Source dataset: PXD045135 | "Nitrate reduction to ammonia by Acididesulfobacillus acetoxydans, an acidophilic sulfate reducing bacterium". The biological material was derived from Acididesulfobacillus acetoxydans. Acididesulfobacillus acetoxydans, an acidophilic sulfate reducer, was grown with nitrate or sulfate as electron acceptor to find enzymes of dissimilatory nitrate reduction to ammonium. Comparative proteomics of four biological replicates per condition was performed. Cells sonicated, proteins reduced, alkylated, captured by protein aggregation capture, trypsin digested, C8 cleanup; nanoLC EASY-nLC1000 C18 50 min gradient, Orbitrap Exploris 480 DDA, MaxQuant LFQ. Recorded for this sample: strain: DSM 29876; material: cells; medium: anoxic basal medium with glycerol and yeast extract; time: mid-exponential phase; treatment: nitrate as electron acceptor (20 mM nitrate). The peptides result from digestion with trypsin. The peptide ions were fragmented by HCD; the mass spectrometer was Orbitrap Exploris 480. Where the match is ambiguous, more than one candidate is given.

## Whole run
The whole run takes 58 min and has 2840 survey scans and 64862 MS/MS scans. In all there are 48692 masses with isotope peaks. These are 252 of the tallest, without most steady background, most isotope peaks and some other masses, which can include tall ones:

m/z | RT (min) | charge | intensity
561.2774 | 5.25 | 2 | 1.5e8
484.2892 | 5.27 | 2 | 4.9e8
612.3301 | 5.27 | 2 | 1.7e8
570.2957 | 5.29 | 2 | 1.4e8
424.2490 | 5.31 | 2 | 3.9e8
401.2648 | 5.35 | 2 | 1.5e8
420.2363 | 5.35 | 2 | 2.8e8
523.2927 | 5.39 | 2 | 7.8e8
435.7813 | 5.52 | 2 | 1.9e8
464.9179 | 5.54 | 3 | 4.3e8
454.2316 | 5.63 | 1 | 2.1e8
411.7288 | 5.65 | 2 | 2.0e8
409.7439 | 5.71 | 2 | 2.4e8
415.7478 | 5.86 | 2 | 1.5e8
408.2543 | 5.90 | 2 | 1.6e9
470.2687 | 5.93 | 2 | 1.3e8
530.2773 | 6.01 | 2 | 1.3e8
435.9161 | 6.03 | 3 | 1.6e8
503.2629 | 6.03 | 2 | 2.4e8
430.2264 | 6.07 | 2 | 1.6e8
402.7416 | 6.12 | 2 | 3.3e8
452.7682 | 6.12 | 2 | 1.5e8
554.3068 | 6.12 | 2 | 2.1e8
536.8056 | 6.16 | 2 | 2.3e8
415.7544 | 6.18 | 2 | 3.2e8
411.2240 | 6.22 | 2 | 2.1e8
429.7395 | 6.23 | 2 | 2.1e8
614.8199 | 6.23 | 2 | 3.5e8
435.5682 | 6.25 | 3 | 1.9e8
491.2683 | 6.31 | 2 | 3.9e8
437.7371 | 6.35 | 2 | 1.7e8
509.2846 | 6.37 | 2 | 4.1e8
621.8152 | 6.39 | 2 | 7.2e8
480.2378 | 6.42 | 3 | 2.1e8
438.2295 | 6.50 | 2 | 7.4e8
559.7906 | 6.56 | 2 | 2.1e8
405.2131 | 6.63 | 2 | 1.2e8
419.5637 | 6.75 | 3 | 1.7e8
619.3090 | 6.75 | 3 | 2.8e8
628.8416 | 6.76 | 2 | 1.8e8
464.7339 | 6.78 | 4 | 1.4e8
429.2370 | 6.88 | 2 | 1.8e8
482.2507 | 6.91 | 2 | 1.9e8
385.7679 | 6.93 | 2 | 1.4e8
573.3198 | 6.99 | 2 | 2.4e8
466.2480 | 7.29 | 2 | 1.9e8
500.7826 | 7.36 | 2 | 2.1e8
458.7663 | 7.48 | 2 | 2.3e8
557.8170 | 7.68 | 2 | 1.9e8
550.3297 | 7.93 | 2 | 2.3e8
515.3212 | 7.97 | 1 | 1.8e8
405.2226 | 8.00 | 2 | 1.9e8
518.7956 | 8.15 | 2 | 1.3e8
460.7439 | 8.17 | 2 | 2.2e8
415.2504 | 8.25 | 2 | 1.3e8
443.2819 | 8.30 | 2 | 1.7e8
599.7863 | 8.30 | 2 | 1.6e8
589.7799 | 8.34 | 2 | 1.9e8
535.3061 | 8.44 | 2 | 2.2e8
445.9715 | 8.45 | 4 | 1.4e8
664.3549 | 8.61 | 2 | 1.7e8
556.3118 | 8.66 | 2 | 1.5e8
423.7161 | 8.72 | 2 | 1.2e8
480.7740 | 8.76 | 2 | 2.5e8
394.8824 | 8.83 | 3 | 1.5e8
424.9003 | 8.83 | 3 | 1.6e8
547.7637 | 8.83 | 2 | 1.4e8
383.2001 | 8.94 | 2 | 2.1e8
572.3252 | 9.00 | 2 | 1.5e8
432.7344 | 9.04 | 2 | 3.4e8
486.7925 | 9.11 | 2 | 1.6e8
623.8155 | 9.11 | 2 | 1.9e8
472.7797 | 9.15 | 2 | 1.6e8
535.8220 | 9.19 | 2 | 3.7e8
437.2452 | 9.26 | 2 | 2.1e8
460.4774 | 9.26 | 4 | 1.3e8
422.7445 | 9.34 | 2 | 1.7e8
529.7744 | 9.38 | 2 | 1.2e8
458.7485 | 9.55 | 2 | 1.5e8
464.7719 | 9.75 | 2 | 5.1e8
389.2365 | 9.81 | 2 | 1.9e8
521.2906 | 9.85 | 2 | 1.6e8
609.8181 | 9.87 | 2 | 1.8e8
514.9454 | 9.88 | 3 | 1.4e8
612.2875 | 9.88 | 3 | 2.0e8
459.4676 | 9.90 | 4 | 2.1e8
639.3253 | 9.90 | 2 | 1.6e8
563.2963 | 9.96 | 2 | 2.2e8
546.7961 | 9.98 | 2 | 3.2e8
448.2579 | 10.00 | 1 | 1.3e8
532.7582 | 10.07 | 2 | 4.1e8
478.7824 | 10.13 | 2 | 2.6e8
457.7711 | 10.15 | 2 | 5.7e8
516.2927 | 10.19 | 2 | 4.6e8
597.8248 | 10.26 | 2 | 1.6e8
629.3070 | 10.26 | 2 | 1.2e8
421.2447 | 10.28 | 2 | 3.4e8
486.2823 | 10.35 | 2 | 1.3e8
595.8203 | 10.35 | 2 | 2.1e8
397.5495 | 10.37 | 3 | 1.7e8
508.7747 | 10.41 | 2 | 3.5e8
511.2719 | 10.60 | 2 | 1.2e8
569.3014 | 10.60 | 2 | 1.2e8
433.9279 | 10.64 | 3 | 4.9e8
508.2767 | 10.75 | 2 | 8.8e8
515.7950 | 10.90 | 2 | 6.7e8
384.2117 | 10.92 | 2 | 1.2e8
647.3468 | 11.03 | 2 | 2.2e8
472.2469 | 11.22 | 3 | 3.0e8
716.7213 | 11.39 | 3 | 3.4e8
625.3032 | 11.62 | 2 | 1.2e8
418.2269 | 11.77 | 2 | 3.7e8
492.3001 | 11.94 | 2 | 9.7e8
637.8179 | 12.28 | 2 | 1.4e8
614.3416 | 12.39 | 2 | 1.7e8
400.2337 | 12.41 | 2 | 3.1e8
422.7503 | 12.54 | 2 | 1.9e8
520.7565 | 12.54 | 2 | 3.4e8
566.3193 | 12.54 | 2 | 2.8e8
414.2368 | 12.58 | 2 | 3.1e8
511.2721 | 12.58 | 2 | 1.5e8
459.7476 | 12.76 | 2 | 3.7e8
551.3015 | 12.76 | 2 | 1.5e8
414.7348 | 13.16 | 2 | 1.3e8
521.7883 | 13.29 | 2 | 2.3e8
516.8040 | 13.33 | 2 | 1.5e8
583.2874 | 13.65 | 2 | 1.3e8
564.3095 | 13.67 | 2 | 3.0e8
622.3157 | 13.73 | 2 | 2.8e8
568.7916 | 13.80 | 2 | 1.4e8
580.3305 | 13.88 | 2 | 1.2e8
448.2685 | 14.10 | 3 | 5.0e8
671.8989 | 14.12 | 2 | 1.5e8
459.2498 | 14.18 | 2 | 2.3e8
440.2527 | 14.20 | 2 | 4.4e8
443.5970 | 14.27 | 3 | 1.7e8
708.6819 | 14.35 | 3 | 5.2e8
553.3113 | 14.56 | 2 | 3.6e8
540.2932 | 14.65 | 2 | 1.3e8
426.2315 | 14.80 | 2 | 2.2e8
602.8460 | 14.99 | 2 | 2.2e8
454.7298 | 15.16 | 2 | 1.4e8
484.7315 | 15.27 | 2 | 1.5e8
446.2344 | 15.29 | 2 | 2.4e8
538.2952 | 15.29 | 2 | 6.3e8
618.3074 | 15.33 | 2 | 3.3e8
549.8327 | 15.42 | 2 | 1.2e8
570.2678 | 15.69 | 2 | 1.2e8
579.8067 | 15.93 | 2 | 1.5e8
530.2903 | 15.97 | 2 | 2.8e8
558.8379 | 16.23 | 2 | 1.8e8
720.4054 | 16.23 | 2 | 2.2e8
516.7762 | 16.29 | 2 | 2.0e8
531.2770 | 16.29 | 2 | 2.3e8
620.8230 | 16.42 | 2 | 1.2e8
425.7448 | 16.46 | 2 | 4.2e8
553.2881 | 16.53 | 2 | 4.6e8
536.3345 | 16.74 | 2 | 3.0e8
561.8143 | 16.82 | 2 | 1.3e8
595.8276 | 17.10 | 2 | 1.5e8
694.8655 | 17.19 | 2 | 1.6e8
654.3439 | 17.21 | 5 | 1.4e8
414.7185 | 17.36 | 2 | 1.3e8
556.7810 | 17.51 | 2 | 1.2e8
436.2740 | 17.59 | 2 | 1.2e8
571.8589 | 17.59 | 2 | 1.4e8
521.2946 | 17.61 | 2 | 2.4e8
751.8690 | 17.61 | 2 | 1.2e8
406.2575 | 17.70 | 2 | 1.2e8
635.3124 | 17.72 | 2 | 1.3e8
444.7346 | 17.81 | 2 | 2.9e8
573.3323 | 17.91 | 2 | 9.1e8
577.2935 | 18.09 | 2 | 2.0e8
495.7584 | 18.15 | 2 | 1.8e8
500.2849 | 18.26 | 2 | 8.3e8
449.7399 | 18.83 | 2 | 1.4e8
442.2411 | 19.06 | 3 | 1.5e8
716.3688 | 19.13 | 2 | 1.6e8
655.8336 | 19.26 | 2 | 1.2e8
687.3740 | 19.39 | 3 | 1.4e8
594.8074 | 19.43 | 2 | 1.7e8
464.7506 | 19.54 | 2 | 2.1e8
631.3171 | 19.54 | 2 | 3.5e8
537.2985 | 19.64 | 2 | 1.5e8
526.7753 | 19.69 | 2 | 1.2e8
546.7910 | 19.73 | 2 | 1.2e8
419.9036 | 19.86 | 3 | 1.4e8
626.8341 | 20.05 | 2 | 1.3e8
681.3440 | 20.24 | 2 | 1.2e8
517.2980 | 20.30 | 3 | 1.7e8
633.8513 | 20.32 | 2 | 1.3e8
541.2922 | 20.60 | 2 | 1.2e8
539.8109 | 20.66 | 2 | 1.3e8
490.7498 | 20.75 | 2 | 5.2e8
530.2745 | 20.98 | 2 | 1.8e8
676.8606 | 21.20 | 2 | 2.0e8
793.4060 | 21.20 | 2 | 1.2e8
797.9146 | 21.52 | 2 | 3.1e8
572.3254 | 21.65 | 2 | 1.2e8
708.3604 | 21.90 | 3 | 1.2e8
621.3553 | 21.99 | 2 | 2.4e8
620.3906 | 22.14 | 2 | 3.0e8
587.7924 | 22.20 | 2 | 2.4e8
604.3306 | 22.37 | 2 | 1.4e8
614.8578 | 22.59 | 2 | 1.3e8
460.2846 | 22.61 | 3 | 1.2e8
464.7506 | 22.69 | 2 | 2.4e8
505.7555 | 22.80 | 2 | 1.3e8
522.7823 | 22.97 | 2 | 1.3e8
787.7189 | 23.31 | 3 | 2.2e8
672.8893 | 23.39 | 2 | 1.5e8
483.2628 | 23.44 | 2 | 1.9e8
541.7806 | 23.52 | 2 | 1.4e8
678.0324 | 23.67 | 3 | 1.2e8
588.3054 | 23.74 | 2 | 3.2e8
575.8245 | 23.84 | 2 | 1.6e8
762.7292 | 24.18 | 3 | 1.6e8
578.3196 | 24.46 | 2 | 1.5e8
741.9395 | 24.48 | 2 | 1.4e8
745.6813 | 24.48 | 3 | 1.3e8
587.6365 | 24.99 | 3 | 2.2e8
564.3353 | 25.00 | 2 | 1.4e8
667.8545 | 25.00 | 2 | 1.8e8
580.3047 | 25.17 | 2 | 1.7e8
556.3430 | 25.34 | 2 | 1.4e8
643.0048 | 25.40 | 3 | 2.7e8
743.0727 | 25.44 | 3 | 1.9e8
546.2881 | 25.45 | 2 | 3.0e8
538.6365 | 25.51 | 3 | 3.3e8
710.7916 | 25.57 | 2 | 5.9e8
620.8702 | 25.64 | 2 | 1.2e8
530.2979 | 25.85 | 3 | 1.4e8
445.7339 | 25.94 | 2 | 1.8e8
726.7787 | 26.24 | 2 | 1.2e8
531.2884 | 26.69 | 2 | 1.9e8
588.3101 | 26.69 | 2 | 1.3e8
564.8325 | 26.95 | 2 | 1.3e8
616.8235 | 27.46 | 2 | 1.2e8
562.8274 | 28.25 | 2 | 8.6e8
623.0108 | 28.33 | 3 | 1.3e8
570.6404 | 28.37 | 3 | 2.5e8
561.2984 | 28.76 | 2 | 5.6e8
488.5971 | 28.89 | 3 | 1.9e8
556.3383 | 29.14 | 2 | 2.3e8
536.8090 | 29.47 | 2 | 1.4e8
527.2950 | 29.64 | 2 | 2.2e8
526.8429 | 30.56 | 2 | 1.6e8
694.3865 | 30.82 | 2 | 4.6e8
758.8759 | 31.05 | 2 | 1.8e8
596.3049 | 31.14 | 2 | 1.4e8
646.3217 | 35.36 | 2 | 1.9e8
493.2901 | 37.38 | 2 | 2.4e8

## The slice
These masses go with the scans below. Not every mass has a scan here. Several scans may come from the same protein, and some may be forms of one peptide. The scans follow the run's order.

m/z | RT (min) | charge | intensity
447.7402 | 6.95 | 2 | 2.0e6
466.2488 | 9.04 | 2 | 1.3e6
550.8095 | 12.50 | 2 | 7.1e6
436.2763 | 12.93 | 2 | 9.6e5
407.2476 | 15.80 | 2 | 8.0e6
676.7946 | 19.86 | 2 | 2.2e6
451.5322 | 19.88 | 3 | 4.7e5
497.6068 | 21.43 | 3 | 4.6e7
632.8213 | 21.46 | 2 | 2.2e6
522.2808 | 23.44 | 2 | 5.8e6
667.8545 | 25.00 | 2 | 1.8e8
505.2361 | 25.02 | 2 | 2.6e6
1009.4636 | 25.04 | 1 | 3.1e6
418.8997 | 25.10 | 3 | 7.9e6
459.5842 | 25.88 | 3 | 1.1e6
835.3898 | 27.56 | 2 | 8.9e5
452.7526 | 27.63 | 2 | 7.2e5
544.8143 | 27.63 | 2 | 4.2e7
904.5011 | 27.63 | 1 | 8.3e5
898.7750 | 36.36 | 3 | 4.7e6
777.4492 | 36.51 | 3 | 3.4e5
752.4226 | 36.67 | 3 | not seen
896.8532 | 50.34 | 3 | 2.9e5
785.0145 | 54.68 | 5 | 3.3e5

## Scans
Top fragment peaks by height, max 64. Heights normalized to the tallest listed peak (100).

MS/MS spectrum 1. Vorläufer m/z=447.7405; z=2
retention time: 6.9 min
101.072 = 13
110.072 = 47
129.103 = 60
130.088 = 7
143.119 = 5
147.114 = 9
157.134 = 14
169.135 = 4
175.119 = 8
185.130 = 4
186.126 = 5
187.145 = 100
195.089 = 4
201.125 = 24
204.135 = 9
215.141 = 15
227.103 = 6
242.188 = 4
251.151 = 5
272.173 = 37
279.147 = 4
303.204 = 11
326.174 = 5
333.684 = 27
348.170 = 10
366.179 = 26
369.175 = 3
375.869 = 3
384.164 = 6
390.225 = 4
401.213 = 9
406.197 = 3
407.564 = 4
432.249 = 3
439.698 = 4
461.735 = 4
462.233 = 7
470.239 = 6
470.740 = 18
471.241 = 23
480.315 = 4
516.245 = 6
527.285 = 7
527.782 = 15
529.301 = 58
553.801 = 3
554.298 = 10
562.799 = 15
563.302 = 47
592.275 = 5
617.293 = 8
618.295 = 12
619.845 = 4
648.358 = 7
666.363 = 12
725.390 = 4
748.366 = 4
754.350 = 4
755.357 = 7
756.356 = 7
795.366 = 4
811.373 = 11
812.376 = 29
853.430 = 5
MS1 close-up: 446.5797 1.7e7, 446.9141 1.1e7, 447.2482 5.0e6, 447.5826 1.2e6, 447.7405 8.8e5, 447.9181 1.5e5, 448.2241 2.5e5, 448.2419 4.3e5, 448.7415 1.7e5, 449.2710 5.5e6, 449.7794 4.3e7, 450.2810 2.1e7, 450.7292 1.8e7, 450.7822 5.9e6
Candidates, best first:
1. DIHPEVGK, probability 0.99
Protein: Glutamyl-tRNA reductase (hemA, A0A8S0W3J2)
Fragment assignments:
m/z 129.103: y1-H2O
m/z 529.301: y5
m/z 110.072: immonium H
m/z 333.684: y6++
m/z 366.179: b3
m/z 201.125: a2
m/z 666.363: y6
m/z 303.204: y3
m/z 348.170: b3-H2O
m/z 204.135: y2
m/z 147.114: y1
m/z 130.088: y1-NH3
m/z 326.174: internal PEV
m/z 592.275: b5
m/z 186.126: y2-H2O
m/z 390.225: y7++
m/z 748.366: b7
m/z 432.249: y4
Looks chimeric with: TLALKGHTDEPR/3 at m/z 446.58, with y1 175.119, b2 215.141, y2 272.173, y3 401.213, y4 516.245, y5 617.293, y6 754.350, y7 811.373

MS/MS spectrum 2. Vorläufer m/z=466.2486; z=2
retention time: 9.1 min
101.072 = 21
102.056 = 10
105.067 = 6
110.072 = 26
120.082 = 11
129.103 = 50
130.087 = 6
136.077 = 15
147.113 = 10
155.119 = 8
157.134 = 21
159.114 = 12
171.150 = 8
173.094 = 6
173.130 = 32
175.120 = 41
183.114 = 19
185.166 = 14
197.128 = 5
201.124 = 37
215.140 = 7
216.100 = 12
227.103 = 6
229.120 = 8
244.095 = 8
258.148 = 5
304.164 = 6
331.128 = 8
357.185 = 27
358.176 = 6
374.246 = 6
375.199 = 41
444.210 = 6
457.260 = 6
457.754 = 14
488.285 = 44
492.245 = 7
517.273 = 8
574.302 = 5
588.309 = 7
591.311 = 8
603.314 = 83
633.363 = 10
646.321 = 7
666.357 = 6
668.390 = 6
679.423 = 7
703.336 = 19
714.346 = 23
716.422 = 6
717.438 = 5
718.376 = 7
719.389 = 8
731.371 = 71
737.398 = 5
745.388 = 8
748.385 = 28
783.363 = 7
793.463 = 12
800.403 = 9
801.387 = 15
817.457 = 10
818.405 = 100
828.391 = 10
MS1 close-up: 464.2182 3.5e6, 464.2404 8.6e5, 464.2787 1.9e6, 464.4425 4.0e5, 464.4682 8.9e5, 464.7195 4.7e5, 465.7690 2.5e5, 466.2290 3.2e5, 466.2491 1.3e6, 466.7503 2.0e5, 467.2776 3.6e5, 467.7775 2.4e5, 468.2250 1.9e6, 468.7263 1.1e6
Candidates, best first:
1. LSQDIAER, probability 0.99
Protein: 3-hydroxybutyryl-CoA dehydrogenase (DEACI_1874, A0A8S0WY01)
Fragment assignments:
m/z 818.405: y7
m/z 603.314: y5
m/z 731.371: y6
m/z 488.285: y4
m/z 175.120: y1
m/z 375.199: y3
m/z 201.124: b2
m/z 173.130: a2
m/z 714.346: y6-NH3
m/z 101.072: immonium Q
m/z 183.114: b2-H2O
m/z 801.387: y7-NH3
m/z 216.100: internal SQ
m/z 102.056: immonium E
m/z 800.403: y7-H2O
m/z 229.120: internal DI
m/z 331.128: internal SQD
m/z 244.095: internal QD
m/z 444.210: b4
m/z 358.176: y3-NH3
m/z 304.164: y2

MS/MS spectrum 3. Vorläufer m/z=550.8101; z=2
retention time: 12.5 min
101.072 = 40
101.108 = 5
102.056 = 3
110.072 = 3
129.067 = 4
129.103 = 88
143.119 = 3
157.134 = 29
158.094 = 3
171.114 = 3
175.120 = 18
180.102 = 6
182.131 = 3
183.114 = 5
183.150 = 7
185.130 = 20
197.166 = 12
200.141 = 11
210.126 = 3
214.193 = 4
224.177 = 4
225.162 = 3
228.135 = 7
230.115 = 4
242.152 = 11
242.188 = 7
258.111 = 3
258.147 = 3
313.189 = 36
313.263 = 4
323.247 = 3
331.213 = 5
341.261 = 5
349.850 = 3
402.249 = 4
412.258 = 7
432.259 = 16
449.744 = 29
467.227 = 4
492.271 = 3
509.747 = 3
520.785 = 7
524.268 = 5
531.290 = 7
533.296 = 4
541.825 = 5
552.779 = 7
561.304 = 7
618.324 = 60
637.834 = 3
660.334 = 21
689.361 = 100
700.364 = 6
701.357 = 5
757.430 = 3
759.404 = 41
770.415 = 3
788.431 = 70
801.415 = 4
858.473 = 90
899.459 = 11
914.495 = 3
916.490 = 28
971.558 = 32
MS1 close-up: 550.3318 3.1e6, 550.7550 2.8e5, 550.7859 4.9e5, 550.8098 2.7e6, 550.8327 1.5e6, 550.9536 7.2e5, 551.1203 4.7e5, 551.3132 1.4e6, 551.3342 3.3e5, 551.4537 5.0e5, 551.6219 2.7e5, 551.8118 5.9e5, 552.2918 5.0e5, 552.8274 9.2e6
Candidates, best first:
1. ALQVAGETGVR, probability 0.99
Protein: Purine nucleoside phosphorylase (DEACI_2543, A0A8S0W8U4)
Fragment assignments:
m/z 689.361: y7
m/z 788.431: y8
m/z 618.324: y6
m/z 101.072: immonium Q
m/z 313.189: b3
m/z 157.134: a2
m/z 449.744: y9-H2O++
m/z 916.490: y9
m/z 185.130: b2
m/z 175.120: y1
m/z 432.259: y4
m/z 899.459: y9-NH3
m/z 242.152: internal LQ
m/z 200.141: internal QV-CO
m/z 228.135: internal QV
m/z 561.304: y5
m/z 412.258: b4
m/z 331.213: y3
m/z 129.067: internal AG
m/z 171.114: internal VA
m/z 143.119: internal VA-CO
m/z 258.147: internal TGV
m/z 258.111: internal AGE
m/z 158.094: y1-NH3
m/z 770.415: b8
m/z 102.056: immonium E
Looks chimeric with: KIVVEENIR/2 at m/z 550.33, with b2 242.188, y3 402.249, y4 531.290, y5 660.334, y6 759.404, y7 858.473, y8 971.558

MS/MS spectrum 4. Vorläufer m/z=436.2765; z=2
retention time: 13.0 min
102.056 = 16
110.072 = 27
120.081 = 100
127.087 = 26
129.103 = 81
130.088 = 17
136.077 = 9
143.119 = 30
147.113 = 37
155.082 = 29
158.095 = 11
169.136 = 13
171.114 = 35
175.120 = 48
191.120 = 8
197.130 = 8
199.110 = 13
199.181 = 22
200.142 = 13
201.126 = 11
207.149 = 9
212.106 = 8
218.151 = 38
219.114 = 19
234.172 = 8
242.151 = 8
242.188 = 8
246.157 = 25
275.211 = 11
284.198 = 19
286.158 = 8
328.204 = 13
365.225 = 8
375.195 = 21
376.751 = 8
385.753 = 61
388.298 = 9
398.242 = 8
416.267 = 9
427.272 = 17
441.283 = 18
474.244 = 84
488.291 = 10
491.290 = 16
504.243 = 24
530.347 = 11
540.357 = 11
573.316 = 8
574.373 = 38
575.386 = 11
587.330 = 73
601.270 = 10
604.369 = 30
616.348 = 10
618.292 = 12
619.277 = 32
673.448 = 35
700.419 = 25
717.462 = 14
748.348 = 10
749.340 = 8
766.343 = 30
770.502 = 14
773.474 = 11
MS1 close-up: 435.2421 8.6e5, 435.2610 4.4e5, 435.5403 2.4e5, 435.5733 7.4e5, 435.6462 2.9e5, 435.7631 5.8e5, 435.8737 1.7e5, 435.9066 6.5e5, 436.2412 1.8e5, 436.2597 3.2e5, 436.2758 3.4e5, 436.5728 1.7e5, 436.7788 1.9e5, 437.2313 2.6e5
Candidates, best first:
1. TPVWLKK, probability 0.99
Protein: 3-hydroxybutyryl-CoA dehydrogenase (DEACI_1874, A0A8S0WY01)
Fragment assignments:
m/z 129.103: y1-H2O
m/z 385.753: y6++
m/z 574.373: y4
m/z 147.113: y1
m/z 673.448: y5
m/z 171.114: a2
m/z 427.272: precursor-H2O++
m/z 130.088: y1-NH3
m/z 770.502: y6
m/z 199.110: b2
m/z 275.211: y2
m/z 388.298: y3

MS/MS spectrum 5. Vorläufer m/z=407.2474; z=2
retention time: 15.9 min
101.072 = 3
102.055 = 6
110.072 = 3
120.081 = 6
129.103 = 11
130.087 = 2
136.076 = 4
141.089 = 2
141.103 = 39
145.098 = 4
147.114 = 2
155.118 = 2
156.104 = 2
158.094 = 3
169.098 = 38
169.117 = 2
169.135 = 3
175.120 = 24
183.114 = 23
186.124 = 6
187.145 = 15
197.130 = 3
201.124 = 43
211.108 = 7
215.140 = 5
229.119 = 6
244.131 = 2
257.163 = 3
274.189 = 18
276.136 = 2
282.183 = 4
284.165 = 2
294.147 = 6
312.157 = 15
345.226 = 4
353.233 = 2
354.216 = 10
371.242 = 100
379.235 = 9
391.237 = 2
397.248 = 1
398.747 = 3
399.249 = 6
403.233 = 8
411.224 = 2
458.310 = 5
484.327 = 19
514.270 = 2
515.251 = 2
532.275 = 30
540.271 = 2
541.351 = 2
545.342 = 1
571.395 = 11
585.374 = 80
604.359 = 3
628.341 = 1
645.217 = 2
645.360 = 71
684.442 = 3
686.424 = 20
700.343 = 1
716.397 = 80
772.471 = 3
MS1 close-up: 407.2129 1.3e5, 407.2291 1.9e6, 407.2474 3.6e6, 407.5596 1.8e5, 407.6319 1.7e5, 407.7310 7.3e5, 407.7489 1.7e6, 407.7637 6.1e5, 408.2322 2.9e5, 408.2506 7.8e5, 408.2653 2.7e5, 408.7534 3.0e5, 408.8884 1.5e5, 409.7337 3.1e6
Candidates, best first:
1. EVTLPVR, probability 0.99
Protein: Purine nucleoside phosphorylase (DEACI_2543, A0A8S0W8U4)
Fragment assignments:
m/z 371.242: y3
m/z 585.374: y5
m/z 201.124: a2
m/z 175.120: y1
m/z 484.327: y4
m/z 274.189: y2
m/z 312.157: b3-H2O
m/z 187.145: internal TL-CO
m/z 354.216: y3-NH3
m/z 211.108: b2-H2O
m/z 229.119: b2
m/z 102.055: a1
m/z 215.140: internal TL
m/z 197.130: internal PV
m/z 257.163: y2-NH3
m/z 158.094: y1-NH3
m/z 169.135: internal PV-CO
m/z 684.442: y6
m/z 353.233: y3-H2O

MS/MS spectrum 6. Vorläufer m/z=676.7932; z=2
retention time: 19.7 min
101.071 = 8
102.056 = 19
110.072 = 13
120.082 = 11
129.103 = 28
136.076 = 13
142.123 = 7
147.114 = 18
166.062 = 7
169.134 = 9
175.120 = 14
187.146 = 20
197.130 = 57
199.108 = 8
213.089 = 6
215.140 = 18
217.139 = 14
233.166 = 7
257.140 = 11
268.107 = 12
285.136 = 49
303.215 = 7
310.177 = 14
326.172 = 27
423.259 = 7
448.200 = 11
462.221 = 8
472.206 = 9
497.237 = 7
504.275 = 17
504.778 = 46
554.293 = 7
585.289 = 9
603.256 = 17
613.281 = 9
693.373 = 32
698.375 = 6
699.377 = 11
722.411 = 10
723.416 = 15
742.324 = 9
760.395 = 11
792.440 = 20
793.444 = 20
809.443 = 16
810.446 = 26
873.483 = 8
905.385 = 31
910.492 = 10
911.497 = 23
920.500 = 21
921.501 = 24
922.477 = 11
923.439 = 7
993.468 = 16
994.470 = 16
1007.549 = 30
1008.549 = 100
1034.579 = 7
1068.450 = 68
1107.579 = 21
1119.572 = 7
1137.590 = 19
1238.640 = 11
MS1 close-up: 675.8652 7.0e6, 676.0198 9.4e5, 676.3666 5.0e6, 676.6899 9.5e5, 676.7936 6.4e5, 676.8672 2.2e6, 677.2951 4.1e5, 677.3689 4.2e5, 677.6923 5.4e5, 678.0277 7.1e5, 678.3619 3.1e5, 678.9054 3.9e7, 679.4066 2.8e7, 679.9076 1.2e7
Candidates, best first:
1. FHYYEGYSMR, probability 0.99
Protein: Purine nucleoside phosphorylase (DEACI_2543, A0A8S0W8U4)
Fragment assignments:
m/z 1068.450: y8
m/z 285.136: b2
m/z 905.385: y7
m/z 102.056: immonium E
m/z 603.256: y9++
m/z 175.120: y1
m/z 110.072: immonium H
m/z 136.076: immonium Y
m/z 257.140: a2
m/z 448.200: b3
m/z 120.082: immonium F
m/z 613.281: y5
m/z 742.324: y6
Looks chimeric with: LTEPTSGEIIYK/2 at m/z 675.87, with y1 147.114, b2 215.140, y2 310.177, y3 423.259, y6 722.411, y7 809.443, y8 910.492, y9 1007.549

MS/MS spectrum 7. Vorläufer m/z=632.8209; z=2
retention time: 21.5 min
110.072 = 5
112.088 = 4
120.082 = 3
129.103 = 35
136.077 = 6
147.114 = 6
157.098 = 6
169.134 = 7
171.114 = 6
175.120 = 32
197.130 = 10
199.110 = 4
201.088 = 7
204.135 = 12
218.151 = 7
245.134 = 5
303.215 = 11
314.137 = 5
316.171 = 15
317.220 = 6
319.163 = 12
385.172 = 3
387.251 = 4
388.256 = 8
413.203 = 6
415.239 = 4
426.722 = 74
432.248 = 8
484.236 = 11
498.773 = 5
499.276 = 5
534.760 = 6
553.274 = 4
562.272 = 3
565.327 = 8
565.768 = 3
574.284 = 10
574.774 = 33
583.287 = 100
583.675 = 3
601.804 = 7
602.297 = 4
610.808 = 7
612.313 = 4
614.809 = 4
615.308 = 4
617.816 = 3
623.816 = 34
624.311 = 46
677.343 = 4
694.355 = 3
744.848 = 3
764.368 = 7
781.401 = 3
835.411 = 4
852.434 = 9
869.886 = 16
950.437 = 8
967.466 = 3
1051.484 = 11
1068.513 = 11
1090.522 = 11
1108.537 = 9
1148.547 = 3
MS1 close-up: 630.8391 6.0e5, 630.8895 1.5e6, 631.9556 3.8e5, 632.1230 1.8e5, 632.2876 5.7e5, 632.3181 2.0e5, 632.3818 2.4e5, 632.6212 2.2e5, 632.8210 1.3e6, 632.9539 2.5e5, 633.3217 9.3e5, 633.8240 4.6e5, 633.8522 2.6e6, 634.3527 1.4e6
Candidates, best first:
1. VPTDASEFSRR, probability 0.99
Protein: Universal stress protein (DEACI_0687, A0A8S0W1W5)
Fragment assignments:
m/z 583.287: y10++
m/z 426.722: y7++
m/z 624.311: precursor-NH3++
m/z 623.816: precursor-H2O++
m/z 574.774: y10-NH3++
m/z 175.120: y1
m/z 1068.513: y9
m/z 1051.484: y9-NH3
m/z 1090.522: b10
m/z 197.130: b2
m/z 574.284: y10-H2O++
m/z 852.434: y7
m/z 565.327: y4
m/z 950.437: y8-NH3
m/z 169.134: a2
m/z 764.368: y6-NH3
m/z 413.203: b4
m/z 534.760: y9++
m/z 171.114: internal PT-CO
m/z 314.137: internal PTD
m/z 199.110: internal PT
m/z 112.088: immonium R-NH3
m/z 677.343: y5-NH3
m/z 835.411: y7-NH3
m/z 385.172: internal PTDA
m/z 1148.547: y10-NH3
m/z 120.082: immonium F
m/z 781.401: y6
m/z 967.466: y8

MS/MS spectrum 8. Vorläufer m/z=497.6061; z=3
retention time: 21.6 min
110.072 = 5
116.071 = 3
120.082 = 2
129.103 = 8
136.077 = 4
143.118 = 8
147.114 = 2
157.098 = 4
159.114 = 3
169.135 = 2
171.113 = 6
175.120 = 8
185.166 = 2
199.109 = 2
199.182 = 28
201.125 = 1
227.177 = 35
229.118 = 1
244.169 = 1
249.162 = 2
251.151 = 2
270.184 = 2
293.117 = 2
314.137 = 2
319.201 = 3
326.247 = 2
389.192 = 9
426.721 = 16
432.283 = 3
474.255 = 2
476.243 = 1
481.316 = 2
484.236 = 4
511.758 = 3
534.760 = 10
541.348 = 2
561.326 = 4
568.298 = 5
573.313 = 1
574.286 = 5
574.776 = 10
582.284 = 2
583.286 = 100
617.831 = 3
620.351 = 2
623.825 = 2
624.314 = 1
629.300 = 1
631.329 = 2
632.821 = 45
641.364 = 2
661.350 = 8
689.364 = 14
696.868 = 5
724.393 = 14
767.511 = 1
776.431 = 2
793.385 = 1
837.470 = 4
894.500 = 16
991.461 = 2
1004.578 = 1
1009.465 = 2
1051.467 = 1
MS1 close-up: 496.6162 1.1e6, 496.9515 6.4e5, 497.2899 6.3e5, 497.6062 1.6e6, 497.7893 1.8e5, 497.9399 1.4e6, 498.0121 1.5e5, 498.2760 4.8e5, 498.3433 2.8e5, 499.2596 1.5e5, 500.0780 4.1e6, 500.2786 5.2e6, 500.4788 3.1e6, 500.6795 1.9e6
Against scan 7, this peptide measures about 226.17 Da heavier. Recurring here: scan 7's y1, y7++, y9++ and y10++.
Candidates, best first:
1. ILVPTDASEFSRR, probability 0.99
Protein: Universal stress protein (DEACI_0687, A0A8S0W1W5)
Fragment assignments:
m/z 583.286: y10++
m/z 632.821: y11++
m/z 227.177: b2
m/z 199.182: a2
m/z 426.721: y7++
m/z 689.364: y12++
m/z 534.760: y9++
m/z 574.776: y10-NH3++
m/z 389.192: y10+++
m/z 175.120: y1
m/z 171.113: internal PT-CO
m/z 574.286: y10-H2O++
m/z 484.236: y8++
m/z 120.082: immonium F
m/z 314.137: internal PTD
m/z 199.109: internal PT
m/z 326.247: b3
m/z 624.314: y11-NH3++

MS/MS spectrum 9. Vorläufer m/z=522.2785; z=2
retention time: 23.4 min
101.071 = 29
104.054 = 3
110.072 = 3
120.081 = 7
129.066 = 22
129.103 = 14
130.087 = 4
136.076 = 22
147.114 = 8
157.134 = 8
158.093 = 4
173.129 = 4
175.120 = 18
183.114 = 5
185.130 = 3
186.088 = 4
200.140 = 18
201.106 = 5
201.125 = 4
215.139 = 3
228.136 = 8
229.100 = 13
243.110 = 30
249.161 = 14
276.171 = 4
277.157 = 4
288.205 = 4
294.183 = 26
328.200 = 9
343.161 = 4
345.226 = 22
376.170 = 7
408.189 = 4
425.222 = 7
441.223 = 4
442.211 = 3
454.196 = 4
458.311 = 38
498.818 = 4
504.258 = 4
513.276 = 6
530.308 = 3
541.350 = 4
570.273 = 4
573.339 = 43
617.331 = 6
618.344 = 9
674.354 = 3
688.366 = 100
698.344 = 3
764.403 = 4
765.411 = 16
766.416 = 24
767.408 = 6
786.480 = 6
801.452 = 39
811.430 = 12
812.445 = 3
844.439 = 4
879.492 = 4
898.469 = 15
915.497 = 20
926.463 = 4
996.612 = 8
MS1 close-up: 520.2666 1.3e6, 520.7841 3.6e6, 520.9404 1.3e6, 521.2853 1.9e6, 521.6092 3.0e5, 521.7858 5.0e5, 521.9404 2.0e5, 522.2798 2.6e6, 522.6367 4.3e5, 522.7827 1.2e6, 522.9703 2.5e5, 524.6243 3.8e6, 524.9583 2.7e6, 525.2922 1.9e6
Candidates, best first:
1. GANLDDLGLR, probability 0.99
Protein: Purine nucleoside phosphorylase (DEACI_2543, A0A8S0W8U4)
Fragment assignments:
m/z 688.366: y6
m/z 573.339: y5
m/z 801.452: y7
m/z 458.311: y4
m/z 243.110: b3
m/z 101.071: a2
m/z 129.066: b2
m/z 345.226: y3
m/z 915.497: y8
m/z 200.140: internal NL-CO
m/z 175.120: y1
m/z 898.469: y8-NH3
m/z 328.200: y3-NH3
m/z 228.136: internal NL
m/z 513.276: precursor-H2O++
m/z 288.205: y2
m/z 454.196: b5-NH3
m/z 186.088: internal AN
m/z 158.093: y1-NH3
m/z 343.161: internal NLD

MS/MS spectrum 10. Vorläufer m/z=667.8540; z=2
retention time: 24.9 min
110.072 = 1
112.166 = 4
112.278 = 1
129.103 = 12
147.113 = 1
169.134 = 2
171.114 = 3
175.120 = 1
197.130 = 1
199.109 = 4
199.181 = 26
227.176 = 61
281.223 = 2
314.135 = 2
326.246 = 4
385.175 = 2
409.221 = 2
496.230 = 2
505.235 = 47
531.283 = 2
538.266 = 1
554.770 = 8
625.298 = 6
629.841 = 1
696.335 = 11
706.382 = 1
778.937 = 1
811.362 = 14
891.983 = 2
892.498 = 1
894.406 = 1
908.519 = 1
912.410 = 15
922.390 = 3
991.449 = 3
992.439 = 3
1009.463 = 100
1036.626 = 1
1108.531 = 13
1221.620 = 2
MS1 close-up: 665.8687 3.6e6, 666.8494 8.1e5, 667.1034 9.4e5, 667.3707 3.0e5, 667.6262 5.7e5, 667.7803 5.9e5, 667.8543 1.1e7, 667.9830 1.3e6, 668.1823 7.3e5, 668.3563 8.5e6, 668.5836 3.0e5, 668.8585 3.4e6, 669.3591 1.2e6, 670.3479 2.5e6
Relative to scan 8, the neutral mass is about 156.10 Da lighter. Shared peaks include scan 8's b2, b3 and y1. Moved by the same mass, divided by the ion's charge: that scan's y10++ to 505.235 (y9++ here), y11++ to 554.770 (y10++ here).
Candidates, best first:
1. ILVPTDASEFSR, probability 0.99
Protein: Universal stress protein (DEACI_0687, A0A8S0W1W5)
Fragment assignments:
m/z 1009.463: y9
m/z 227.176: b2
m/z 505.235: y9++
m/z 199.181: a2
m/z 912.410: y8
m/z 811.362: y7
m/z 1108.531: y10
m/z 696.335: y6
m/z 554.770: y10++
m/z 625.298: y5
m/z 199.109: internal PT
m/z 326.246: b3
m/z 171.114: internal PT-CO
m/z 991.449: y9-H2O
m/z 992.439: y9-NH3
m/z 314.135: internal PTD
m/z 496.230: y9-H2O++
m/z 409.221: y3
m/z 169.134: internal VP-CO
m/z 1221.620: y11
m/z 385.175: internal PTDA
m/z 538.266: y4
m/z 175.120: y1
m/z 197.130: internal VP
m/z 894.406: y8-H2O

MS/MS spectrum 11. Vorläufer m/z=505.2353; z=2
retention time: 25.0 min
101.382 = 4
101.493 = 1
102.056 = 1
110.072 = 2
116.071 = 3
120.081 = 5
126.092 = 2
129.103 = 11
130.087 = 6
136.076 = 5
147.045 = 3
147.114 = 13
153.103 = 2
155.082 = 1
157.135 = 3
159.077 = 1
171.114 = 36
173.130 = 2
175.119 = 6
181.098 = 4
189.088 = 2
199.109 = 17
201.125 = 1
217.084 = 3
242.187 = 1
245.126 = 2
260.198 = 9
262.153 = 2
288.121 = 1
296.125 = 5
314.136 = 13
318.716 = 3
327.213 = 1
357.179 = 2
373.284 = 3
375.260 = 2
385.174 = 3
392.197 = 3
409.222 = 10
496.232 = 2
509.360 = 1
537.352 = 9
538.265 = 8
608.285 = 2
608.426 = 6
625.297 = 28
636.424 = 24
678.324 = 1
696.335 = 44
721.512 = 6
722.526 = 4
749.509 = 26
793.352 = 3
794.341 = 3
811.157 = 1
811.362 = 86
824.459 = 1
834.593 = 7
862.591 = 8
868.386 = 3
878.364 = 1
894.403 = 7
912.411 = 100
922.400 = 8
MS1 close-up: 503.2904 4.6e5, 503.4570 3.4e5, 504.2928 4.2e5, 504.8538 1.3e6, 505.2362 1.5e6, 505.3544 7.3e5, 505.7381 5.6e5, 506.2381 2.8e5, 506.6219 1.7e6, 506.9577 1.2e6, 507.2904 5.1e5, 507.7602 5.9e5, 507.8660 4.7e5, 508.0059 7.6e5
Against scan 10, the neutral mass is about 325.24 Da lighter. The two peak together, so the shorter may have broken off the longer in the ion source. Shared peaks include scan 10's y1, y3, y4, y5, y6, y7 and y8.
Candidates, best first:
1. PTDASEFSR, probability 0.99
Protein: Universal stress protein (DEACI_0687, A0A8S0W1W5)
Fragment assignments:
m/z 912.411: y8
m/z 811.362: y7
m/z 696.335: y6
m/z 171.114: a2
m/z 625.297: y5
m/z 199.109: b2
m/z 314.136: b3
m/z 409.222: y3
m/z 538.265: y4
m/z 894.403: y8-H2O
m/z 175.119: y1
m/z 296.125: b3-H2O
m/z 120.081: immonium F
m/z 181.098: b2-H2O
m/z 793.352: y7-H2O
m/z 385.174: b4
m/z 217.084: internal TD
m/z 794.341: y7-NH3
m/z 392.197: y3-NH3
m/z 245.126: y2-NH3
m/z 262.153: y2
m/z 496.232: precursor-H2O++
m/z 189.088: internal TD-CO
m/z 357.179: a4
m/z 678.324: y6-H2O
m/z 288.121: internal TDA
m/z 102.056: immonium E
m/z 159.077: internal AS

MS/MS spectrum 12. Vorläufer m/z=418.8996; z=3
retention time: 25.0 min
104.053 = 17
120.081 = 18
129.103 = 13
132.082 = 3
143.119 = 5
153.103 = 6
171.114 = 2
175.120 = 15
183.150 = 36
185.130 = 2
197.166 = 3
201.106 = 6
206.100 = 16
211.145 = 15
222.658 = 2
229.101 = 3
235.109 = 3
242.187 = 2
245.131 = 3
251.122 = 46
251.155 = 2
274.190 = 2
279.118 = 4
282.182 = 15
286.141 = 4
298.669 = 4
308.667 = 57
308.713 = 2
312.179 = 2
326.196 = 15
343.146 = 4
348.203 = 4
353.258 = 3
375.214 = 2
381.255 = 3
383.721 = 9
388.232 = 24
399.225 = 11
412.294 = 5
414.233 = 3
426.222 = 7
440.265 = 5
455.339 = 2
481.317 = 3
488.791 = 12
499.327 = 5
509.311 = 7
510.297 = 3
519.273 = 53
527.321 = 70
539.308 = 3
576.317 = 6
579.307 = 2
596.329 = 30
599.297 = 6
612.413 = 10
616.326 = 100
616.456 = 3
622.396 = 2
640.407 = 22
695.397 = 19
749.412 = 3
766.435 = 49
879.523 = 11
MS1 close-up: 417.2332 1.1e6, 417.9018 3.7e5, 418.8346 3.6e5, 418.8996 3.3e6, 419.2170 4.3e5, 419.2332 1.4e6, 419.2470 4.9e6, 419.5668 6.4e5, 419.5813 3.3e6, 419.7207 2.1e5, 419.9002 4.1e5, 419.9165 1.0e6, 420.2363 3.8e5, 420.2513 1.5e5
Candidates, best first:
1. MFPIAVGLNHR, probability 0.99
Protein: Glutamyl-tRNA reductase (hemA, A0A8S0W3J2)
Fragment assignments:
m/z 766.435: y7
m/z 251.122: a2
m/z 596.329: y5
m/z 695.397: y6
m/z 120.081: immonium F
m/z 104.053: immonium M
m/z 175.120: y1
m/z 282.182: internal PIA
m/z 326.196: y9+++
m/z 488.791: y9++
m/z 879.523: y8
m/z 383.721: y7++
m/z 426.222: y3
m/z 440.265: y8++
m/z 279.118: b2
m/z 348.203: y6++
m/z 298.669: y5++
m/z 749.412: y7-NH3
m/z 539.308: y4
m/z 312.179: y2
m/z 579.307: y5-NH3
Looks chimeric with: KLGLDIPMNVR/3 at m/z 419.25, with b2 242.187, y2 274.190, y3 388.232, b4 412.294, y4 519.273, b5 527.321, y5 616.326, b6 640.407

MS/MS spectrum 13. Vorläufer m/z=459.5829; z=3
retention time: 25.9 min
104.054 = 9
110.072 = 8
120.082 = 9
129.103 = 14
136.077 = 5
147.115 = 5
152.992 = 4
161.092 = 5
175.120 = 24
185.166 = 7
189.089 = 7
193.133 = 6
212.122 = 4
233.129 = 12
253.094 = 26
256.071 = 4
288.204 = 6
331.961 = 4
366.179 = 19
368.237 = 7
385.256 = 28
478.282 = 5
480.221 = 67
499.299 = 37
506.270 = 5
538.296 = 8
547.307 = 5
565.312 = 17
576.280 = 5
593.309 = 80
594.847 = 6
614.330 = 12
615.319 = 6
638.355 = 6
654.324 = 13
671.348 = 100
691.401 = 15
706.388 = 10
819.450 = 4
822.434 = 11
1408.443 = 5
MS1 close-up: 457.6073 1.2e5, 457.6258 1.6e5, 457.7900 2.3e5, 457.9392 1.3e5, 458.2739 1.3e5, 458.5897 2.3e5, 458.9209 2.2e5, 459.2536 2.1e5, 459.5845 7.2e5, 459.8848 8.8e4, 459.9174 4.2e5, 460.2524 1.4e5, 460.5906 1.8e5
Candidates, best first:
1. DHINLLGDNPLR, probability 0.99
Protein: Purine nucleoside phosphorylase (DEACI_2543, A0A8S0W8U4)
Fragment assignments:
m/z 671.348: y6
m/z 593.309: b5
m/z 480.221: b4
m/z 499.299: y4
m/z 385.256: y3
m/z 253.094: b2
m/z 175.120: y1
m/z 366.179: b3
m/z 565.312: a5
m/z 654.324: y6-NH3
m/z 614.330: y5
m/z 706.388: b6
m/z 110.072: immonium H
m/z 288.204: y2
m/z 193.133: y3++
m/z 478.282: internal HINL
m/z 576.280: b5-NH3

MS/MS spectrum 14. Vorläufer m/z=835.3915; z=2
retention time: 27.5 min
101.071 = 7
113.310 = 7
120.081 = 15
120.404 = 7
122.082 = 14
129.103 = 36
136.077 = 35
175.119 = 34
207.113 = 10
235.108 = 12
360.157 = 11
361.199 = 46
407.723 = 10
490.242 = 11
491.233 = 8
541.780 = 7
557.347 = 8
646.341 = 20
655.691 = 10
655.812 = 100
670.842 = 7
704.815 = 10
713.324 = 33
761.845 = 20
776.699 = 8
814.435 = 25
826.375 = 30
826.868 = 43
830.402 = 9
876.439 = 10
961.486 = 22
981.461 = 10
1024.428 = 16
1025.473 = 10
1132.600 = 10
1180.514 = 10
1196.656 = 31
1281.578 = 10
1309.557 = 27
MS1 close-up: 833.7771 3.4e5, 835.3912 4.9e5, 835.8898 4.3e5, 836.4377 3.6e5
Candidates, best first:
1. FPDLSEGYDREWR, probability 0.99
Protein: Purine nucleoside phosphorylase (DEACI_2543, A0A8S0W8U4)
Fragment assignments:
m/z 655.812: y10++
m/z 361.199: y2
m/z 826.868: precursor-NH3++
m/z 136.077: immonium Y
m/z 175.119: y1
m/z 713.324: y11++
m/z 826.375: precursor-H2O++
m/z 1309.557: b11
m/z 761.845: y12++
m/z 646.341: y4
m/z 1024.428: b9
m/z 120.081: immonium F
m/z 360.157: b3
m/z 490.242: y3
m/z 704.815: y11-NH3++
m/z 981.461: y7
m/z 1281.578: a11
m/z 1180.514: b10
m/z 491.233: y7++

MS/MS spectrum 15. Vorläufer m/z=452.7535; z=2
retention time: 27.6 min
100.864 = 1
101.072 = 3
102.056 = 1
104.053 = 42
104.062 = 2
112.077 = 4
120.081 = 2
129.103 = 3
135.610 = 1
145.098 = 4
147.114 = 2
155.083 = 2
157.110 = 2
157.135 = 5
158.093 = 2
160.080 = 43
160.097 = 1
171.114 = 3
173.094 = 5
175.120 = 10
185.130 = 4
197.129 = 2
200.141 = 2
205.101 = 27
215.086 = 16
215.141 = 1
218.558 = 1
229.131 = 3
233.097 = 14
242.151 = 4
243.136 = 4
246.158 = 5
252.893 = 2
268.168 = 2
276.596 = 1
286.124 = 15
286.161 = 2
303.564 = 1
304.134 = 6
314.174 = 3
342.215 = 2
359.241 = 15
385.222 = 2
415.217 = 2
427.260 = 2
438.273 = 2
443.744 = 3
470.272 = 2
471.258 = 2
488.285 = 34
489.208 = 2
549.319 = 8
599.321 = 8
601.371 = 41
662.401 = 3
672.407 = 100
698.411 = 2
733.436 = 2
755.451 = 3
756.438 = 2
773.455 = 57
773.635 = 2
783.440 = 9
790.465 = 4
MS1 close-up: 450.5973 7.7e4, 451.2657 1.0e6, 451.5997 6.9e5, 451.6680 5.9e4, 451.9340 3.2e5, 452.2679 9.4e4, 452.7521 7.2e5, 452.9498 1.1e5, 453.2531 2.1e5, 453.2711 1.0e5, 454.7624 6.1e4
Candidates, best first:
1. MTALEIAR, probability 0.99
Protein: Universal stress protein (DEACI_0687, A0A8S0W1W5)
Fragment assignments:
m/z 672.407: y6
m/z 773.455: y7
m/z 104.053: immonium M
m/z 601.371: y5
m/z 488.285: y4
m/z 205.101: a2
m/z 215.086: b2-H2O
m/z 286.124: b3-H2O
m/z 359.241: y3
m/z 233.097: b2
m/z 175.120: y1
m/z 304.134: b3
m/z 173.094: internal TA
m/z 157.135: internal AL-CO
m/z 246.158: y2
m/z 145.098: internal TA-CO
m/z 243.136: internal LE
m/z 185.130: internal AL
m/z 755.451: y7-H2O
m/z 314.174: internal ALE
m/z 443.744: precursor-H2O++
m/z 229.131: y2-NH3
m/z 342.215: y3-NH3
m/z 155.083: internal TA-H2O
m/z 158.093: y1-NH3
m/z 427.260: internal ALEI
m/z 470.272: y4-H2O
m/z 471.258: y4-NH3
m/z 157.110: y1-H2O
m/z 102.056: immonium E
m/z 215.141: internal LE-CO

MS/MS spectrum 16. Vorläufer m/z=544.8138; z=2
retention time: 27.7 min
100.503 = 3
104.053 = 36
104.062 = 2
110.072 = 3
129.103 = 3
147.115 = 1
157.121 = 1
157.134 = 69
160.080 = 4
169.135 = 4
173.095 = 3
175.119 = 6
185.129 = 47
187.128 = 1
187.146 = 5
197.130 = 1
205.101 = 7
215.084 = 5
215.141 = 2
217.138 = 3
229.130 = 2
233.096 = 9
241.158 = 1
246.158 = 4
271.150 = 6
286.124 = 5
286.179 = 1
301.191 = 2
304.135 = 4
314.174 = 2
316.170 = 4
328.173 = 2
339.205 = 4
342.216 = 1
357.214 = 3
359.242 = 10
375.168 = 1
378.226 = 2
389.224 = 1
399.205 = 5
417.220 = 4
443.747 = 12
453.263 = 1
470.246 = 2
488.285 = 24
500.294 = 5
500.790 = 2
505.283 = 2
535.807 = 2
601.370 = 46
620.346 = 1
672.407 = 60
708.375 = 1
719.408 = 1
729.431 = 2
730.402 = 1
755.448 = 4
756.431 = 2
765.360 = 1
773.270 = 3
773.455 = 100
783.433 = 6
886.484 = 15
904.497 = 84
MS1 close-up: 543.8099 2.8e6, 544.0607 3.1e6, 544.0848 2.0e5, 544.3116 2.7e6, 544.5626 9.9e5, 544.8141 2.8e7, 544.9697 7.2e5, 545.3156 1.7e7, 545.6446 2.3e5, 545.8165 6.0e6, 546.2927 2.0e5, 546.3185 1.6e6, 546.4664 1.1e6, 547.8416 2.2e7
Compared with scan 15, the neutral mass is about 184.12 Da heavier. The two peak together, so the shorter may have broken off the longer in the ion source. The peaks in common include that scan's y1, y2, y3, y4, y5, y6 and y7. Moved by the same mass: that scan's b2 to 417.220 (b4 here).
Candidates, best first:
1. ALMTALEIAR, probability 0.99
Protein: Universal stress protein (DEACI_0687, A0A8S0W1W5)
Fragment assignments:
m/z 773.455: y7
m/z 904.497: y8
m/z 157.134: a2
m/z 672.407: y6
m/z 185.129: b2
m/z 601.370: y5
m/z 104.053: immonium M
m/z 488.285: y4
m/z 886.484: y8-H2O
m/z 443.747: y8-H2O++
m/z 359.242: y3
m/z 233.096: internal MT
m/z 205.101: internal MT-CO
m/z 175.119: y1
m/z 399.205: b4-H2O
m/z 286.124: internal MTA-H2O
m/z 215.084: internal MT-H2O
m/z 500.294: y9-H2O++
m/z 316.170: b3
m/z 246.158: y2
m/z 417.220: b4
m/z 755.448: y7-H2O
m/z 304.135: internal MTA
m/z 173.095: internal TA
m/z 470.246: b5-H2O
m/z 378.226: y7-H2O++
m/z 535.807: precursor-H2O++
m/z 756.431: y7-NH3
m/z 314.174: internal ALE
m/z 301.191: y5++
m/z 229.130: y2-NH3
m/z 389.224: a4
m/z 286.179: internal TAL
m/z 342.216: y3-NH3

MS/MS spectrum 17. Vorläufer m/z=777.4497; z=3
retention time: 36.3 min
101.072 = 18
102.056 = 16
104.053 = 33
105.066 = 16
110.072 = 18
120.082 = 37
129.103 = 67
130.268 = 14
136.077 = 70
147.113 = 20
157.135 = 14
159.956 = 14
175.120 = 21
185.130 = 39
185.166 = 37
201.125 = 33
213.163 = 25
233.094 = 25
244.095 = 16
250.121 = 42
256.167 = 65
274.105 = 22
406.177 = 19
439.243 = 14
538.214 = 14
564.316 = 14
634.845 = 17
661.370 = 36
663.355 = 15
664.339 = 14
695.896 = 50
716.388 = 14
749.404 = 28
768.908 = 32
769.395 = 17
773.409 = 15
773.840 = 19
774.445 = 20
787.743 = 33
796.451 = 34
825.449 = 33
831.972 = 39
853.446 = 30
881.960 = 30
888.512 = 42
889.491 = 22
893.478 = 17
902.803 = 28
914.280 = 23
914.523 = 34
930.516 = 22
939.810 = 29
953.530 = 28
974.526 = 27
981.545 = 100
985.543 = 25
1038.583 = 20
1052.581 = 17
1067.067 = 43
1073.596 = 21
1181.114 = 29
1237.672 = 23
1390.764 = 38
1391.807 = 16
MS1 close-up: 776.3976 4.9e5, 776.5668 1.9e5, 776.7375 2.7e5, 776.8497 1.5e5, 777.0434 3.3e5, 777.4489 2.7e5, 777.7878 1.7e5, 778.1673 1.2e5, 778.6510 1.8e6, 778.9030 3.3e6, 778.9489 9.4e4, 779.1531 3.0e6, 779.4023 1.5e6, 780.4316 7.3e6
Candidates, best first:
1. LAALGELASGVAHEIRNPLTAVK, probability 0.90
Protein: histidine kinase (DEACI_1549, A0A8S0XBT8)
Fragment assignments:
m/z 981.545: y19++
m/z 129.103: y1-H2O
m/z 256.167: b3
m/z 888.512: y17++
m/z 185.130: b2
m/z 831.972: y16++
m/z 796.451: y15++
m/z 201.125: y4-NH3++
m/z 1073.596: y21++
m/z 147.113: y1
m/z 110.072: immonium H
m/z 102.056: immonium E
m/z 157.135: a2

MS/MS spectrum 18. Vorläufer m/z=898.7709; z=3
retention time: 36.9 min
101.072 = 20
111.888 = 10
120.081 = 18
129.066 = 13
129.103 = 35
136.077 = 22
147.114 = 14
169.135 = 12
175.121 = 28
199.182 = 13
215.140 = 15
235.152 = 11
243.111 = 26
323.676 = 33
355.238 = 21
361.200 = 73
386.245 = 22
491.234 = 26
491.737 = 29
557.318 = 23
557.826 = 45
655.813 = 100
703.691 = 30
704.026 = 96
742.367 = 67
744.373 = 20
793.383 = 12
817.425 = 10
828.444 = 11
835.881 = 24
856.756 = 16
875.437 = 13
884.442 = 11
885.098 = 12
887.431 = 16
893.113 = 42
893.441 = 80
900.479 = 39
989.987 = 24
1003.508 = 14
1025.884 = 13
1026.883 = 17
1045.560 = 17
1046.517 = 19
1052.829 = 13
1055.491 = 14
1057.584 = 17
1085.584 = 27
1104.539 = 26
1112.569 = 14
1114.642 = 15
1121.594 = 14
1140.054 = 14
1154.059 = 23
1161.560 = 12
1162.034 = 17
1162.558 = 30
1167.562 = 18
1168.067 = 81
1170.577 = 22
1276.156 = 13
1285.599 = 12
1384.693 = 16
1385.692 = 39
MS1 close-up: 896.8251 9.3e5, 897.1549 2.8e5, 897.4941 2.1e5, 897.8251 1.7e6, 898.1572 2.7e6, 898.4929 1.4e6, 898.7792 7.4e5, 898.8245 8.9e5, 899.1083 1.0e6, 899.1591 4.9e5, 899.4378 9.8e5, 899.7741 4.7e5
Against scan 14, the neutral mass is about 1024.52 Da heavier. Recurring here: scan 14's y1, y2, y7++ and y10++. Shifted by that mass: that scan's b3 to 1384.693 (b13 here).
Candidates, best first:
1. GANLDDLGLRFPDLSEGYDREWR, probability 0.90
Protein: Purine nucleoside phosphorylase (DEACI_2543, A0A8S0W8U4)
Fragment assignments:
m/z 655.813: y10++
m/z 361.200: y2
m/z 323.676: y4++
m/z 491.737: y7++ M+1
m/z 175.121: y1
m/z 491.234: y7++
m/z 243.111: b3
m/z 989.987: y16-NH3++
m/z 136.077: immonium Y
m/z 101.072: a2
m/z 1046.517: y17-NH3++
m/z 120.081: immonium F
m/z 1167.562: b21++
m/z 1384.693: b13
m/z 129.066: b2
m/z 1161.560: y19-NH3++

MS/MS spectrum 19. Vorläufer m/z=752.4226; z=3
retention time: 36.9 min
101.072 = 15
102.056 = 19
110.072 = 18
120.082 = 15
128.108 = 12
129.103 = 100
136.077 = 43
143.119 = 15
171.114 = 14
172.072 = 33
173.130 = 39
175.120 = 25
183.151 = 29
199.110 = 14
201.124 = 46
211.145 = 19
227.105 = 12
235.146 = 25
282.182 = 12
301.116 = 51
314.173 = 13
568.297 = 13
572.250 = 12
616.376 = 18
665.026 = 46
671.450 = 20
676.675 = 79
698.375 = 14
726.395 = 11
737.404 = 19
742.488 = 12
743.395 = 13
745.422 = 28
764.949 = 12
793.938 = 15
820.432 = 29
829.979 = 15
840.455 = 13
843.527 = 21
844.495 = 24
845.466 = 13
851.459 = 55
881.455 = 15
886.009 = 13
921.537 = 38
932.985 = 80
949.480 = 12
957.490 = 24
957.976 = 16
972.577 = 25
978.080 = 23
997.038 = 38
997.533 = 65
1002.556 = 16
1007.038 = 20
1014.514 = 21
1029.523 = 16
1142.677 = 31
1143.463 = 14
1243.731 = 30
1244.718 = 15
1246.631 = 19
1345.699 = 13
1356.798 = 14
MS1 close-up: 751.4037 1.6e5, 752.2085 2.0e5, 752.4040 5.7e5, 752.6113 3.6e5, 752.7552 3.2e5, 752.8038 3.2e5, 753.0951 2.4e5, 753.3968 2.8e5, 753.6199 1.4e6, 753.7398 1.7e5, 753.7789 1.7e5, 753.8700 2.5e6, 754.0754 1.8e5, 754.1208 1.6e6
Candidates, best first:
1. NGELALEATLTGIETAPVKVTK, probability 0.99
Protein: Universal stress protein (DEACI_0687, A0A8S0W1W5)
Fragment assignments:
m/z 129.103: y1-H2O
m/z 301.116: b3
m/z 921.537: y18++
m/z 172.072: b2
m/z 1142.677: y11
m/z 1243.731: y12
m/z 972.577: y9
m/z 978.080: y19++
m/z 843.527: y8
m/z 671.450: y6
m/z 102.056: immonium E
m/z 1356.798: y13
m/z 886.009: y17++
m/z 764.949: y15++
m/z 742.488: y7

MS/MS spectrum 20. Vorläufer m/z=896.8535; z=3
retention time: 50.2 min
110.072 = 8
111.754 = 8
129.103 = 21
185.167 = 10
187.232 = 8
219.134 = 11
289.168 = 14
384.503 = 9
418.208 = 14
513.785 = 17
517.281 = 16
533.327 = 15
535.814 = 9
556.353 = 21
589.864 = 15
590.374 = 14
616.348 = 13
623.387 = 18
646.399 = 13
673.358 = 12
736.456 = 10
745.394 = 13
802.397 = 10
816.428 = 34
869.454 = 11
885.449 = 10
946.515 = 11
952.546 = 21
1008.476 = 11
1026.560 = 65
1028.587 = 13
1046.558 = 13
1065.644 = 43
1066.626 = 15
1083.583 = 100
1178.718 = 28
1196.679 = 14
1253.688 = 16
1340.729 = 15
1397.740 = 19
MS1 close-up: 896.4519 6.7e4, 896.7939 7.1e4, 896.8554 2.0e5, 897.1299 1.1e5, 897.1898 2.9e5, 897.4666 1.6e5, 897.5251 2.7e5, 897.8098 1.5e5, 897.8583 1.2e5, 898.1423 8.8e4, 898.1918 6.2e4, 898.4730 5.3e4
Candidates, best first:
1. KISQVPELGIILGSGLGPLAEVVENR, probability 0.99
Protein: Purine nucleoside phosphorylase (DEACI_2543, A0A8S0W8U4)
Fragment assignments:
m/z 1083.583: y10
m/z 1026.560: y9
m/z 1065.644: b10
m/z 816.428: y7
m/z 1178.718: b11
m/z 952.546: b9
m/z 556.353: b5
m/z 1397.740: y14
m/z 513.785: y9++
m/z 1253.688: y12
m/z 517.281: y4
m/z 589.864: b11++
m/z 1340.729: y13
m/z 533.327: b10++
m/z 1196.679: y11
m/z 418.208: y3
m/z 289.168: y2
m/z 745.394: y6
m/z 616.348: y5
m/z 1028.587: b21-NH3++
m/z 646.399: b12++

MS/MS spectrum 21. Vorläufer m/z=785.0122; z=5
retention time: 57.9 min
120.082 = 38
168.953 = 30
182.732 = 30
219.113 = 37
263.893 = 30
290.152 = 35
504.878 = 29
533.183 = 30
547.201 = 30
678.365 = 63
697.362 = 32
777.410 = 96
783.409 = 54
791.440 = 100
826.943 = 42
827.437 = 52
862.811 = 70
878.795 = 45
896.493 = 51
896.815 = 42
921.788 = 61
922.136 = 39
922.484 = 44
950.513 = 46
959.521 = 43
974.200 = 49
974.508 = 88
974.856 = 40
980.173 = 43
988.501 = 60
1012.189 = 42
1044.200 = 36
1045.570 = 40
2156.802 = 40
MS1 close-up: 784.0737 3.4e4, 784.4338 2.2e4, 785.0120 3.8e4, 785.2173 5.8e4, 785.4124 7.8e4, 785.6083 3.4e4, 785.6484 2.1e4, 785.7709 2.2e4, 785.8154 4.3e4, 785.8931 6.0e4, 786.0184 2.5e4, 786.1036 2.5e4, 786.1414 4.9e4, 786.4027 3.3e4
Candidates, best first: unassigned

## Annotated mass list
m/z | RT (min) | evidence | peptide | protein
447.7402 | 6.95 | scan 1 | DIHPEVGK | hemA
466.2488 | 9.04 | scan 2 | LSQDIAER | 3-hydroxybutyryl-CoA dehydrogenase (A0A8S0WY01)
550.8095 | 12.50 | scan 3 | ALQVAGETGVR | Purine nucleoside phosphorylase (A0A8S0W8U4)
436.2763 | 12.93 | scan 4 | TPVWLKK | 3-hydroxybutyryl-CoA dehydrogenase (A0A8S0WY01)
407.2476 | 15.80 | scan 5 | EVTLPVR | Purine nucleoside phosphorylase (A0A8S0W8U4)
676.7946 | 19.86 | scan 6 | FHYYEGYSMR | Purine nucleoside phosphorylase (A0A8S0W8U4)
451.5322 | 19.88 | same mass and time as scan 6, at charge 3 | FHYYEGYSMR | Purine nucleoside phosphorylase (A0A8S0W8U4)
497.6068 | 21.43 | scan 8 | ILVPTDASEFSRR | Universal stress protein (A0A8S0W1W5)
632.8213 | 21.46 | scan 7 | VPTDASEFSRR | Universal stress protein (A0A8S0W1W5)
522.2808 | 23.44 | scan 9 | GANLDDLGLR | Purine nucleoside phosphorylase (A0A8S0W8U4)
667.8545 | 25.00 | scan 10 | ILVPTDASEFSR | Universal stress protein (A0A8S0W1W5)
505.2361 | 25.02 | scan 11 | PTDASEFSR | Universal stress protein (A0A8S0W1W5)
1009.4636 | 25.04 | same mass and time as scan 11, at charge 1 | PTDASEFSR | Universal stress protein (A0A8S0W1W5)
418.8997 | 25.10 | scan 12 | MFPIAVGLNHR | hemA
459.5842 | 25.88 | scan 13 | DHINLLGDNPLR | Purine nucleoside phosphorylase (A0A8S0W8U4)
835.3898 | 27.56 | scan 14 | FPDLSEGYDREWR | Purine nucleoside phosphorylase (A0A8S0W8U4)
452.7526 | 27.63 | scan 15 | MTALEIAR | Universal stress protein (A0A8S0W1W5)
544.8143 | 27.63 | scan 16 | ALMTALEIAR | Universal stress protein (A0A8S0W1W5)
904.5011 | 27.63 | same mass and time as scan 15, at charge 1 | MTALEIAR | Universal stress protein (A0A8S0W1W5)
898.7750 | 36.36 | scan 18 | GANLDDLGLRFPDLSEGYDREWR | Purine nucleoside phosphorylase (A0A8S0W8U4)
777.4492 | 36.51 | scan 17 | LAALGELASGVAHEIRNPLTAVK | histidine kinase (A0A8S0XBT8)
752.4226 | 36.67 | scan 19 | NGELALEATLTGIETAPVKVTK | Universal stress protein (A0A8S0W1W5)
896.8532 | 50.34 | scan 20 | KISQVPELGIILGSGLGPLAEVVENR | Purine nucleoside phosphorylase (A0A8S0W8U4)
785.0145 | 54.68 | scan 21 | unassigned | -

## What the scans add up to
- Scans 1 and 12: 2 peptides of Glutamyl-tRNA reductase (hemA, A0A8S0W3J2). These scans cover residues 1-11 and 284-291 of its 445 residues.
- Scans 2 and 4: 2 peptides of 3-hydroxybutyryl-CoA dehydrogenase (DEACI_1874, A0A8S0WY01). These scans cover residues 62-69 and 181-187 of its 288 residues.
- Scans 3, 5, 6, 9, 13, 14, 18 and 20: 8 peptides of Purine nucleoside phosphorylase (DEACI_2543, A0A8S0W8U4). These scans cover residues 24-49, 89-105, 138-172 and 175-185 of its 279 residues.
- Scans 7, 8, 10, 11, 15, 16 and 19: 7 peptides of Universal stress protein (DEACI_0687, A0A8S0W1W5). These scans cover residues 8-30 and 67-88 of its 145 residues.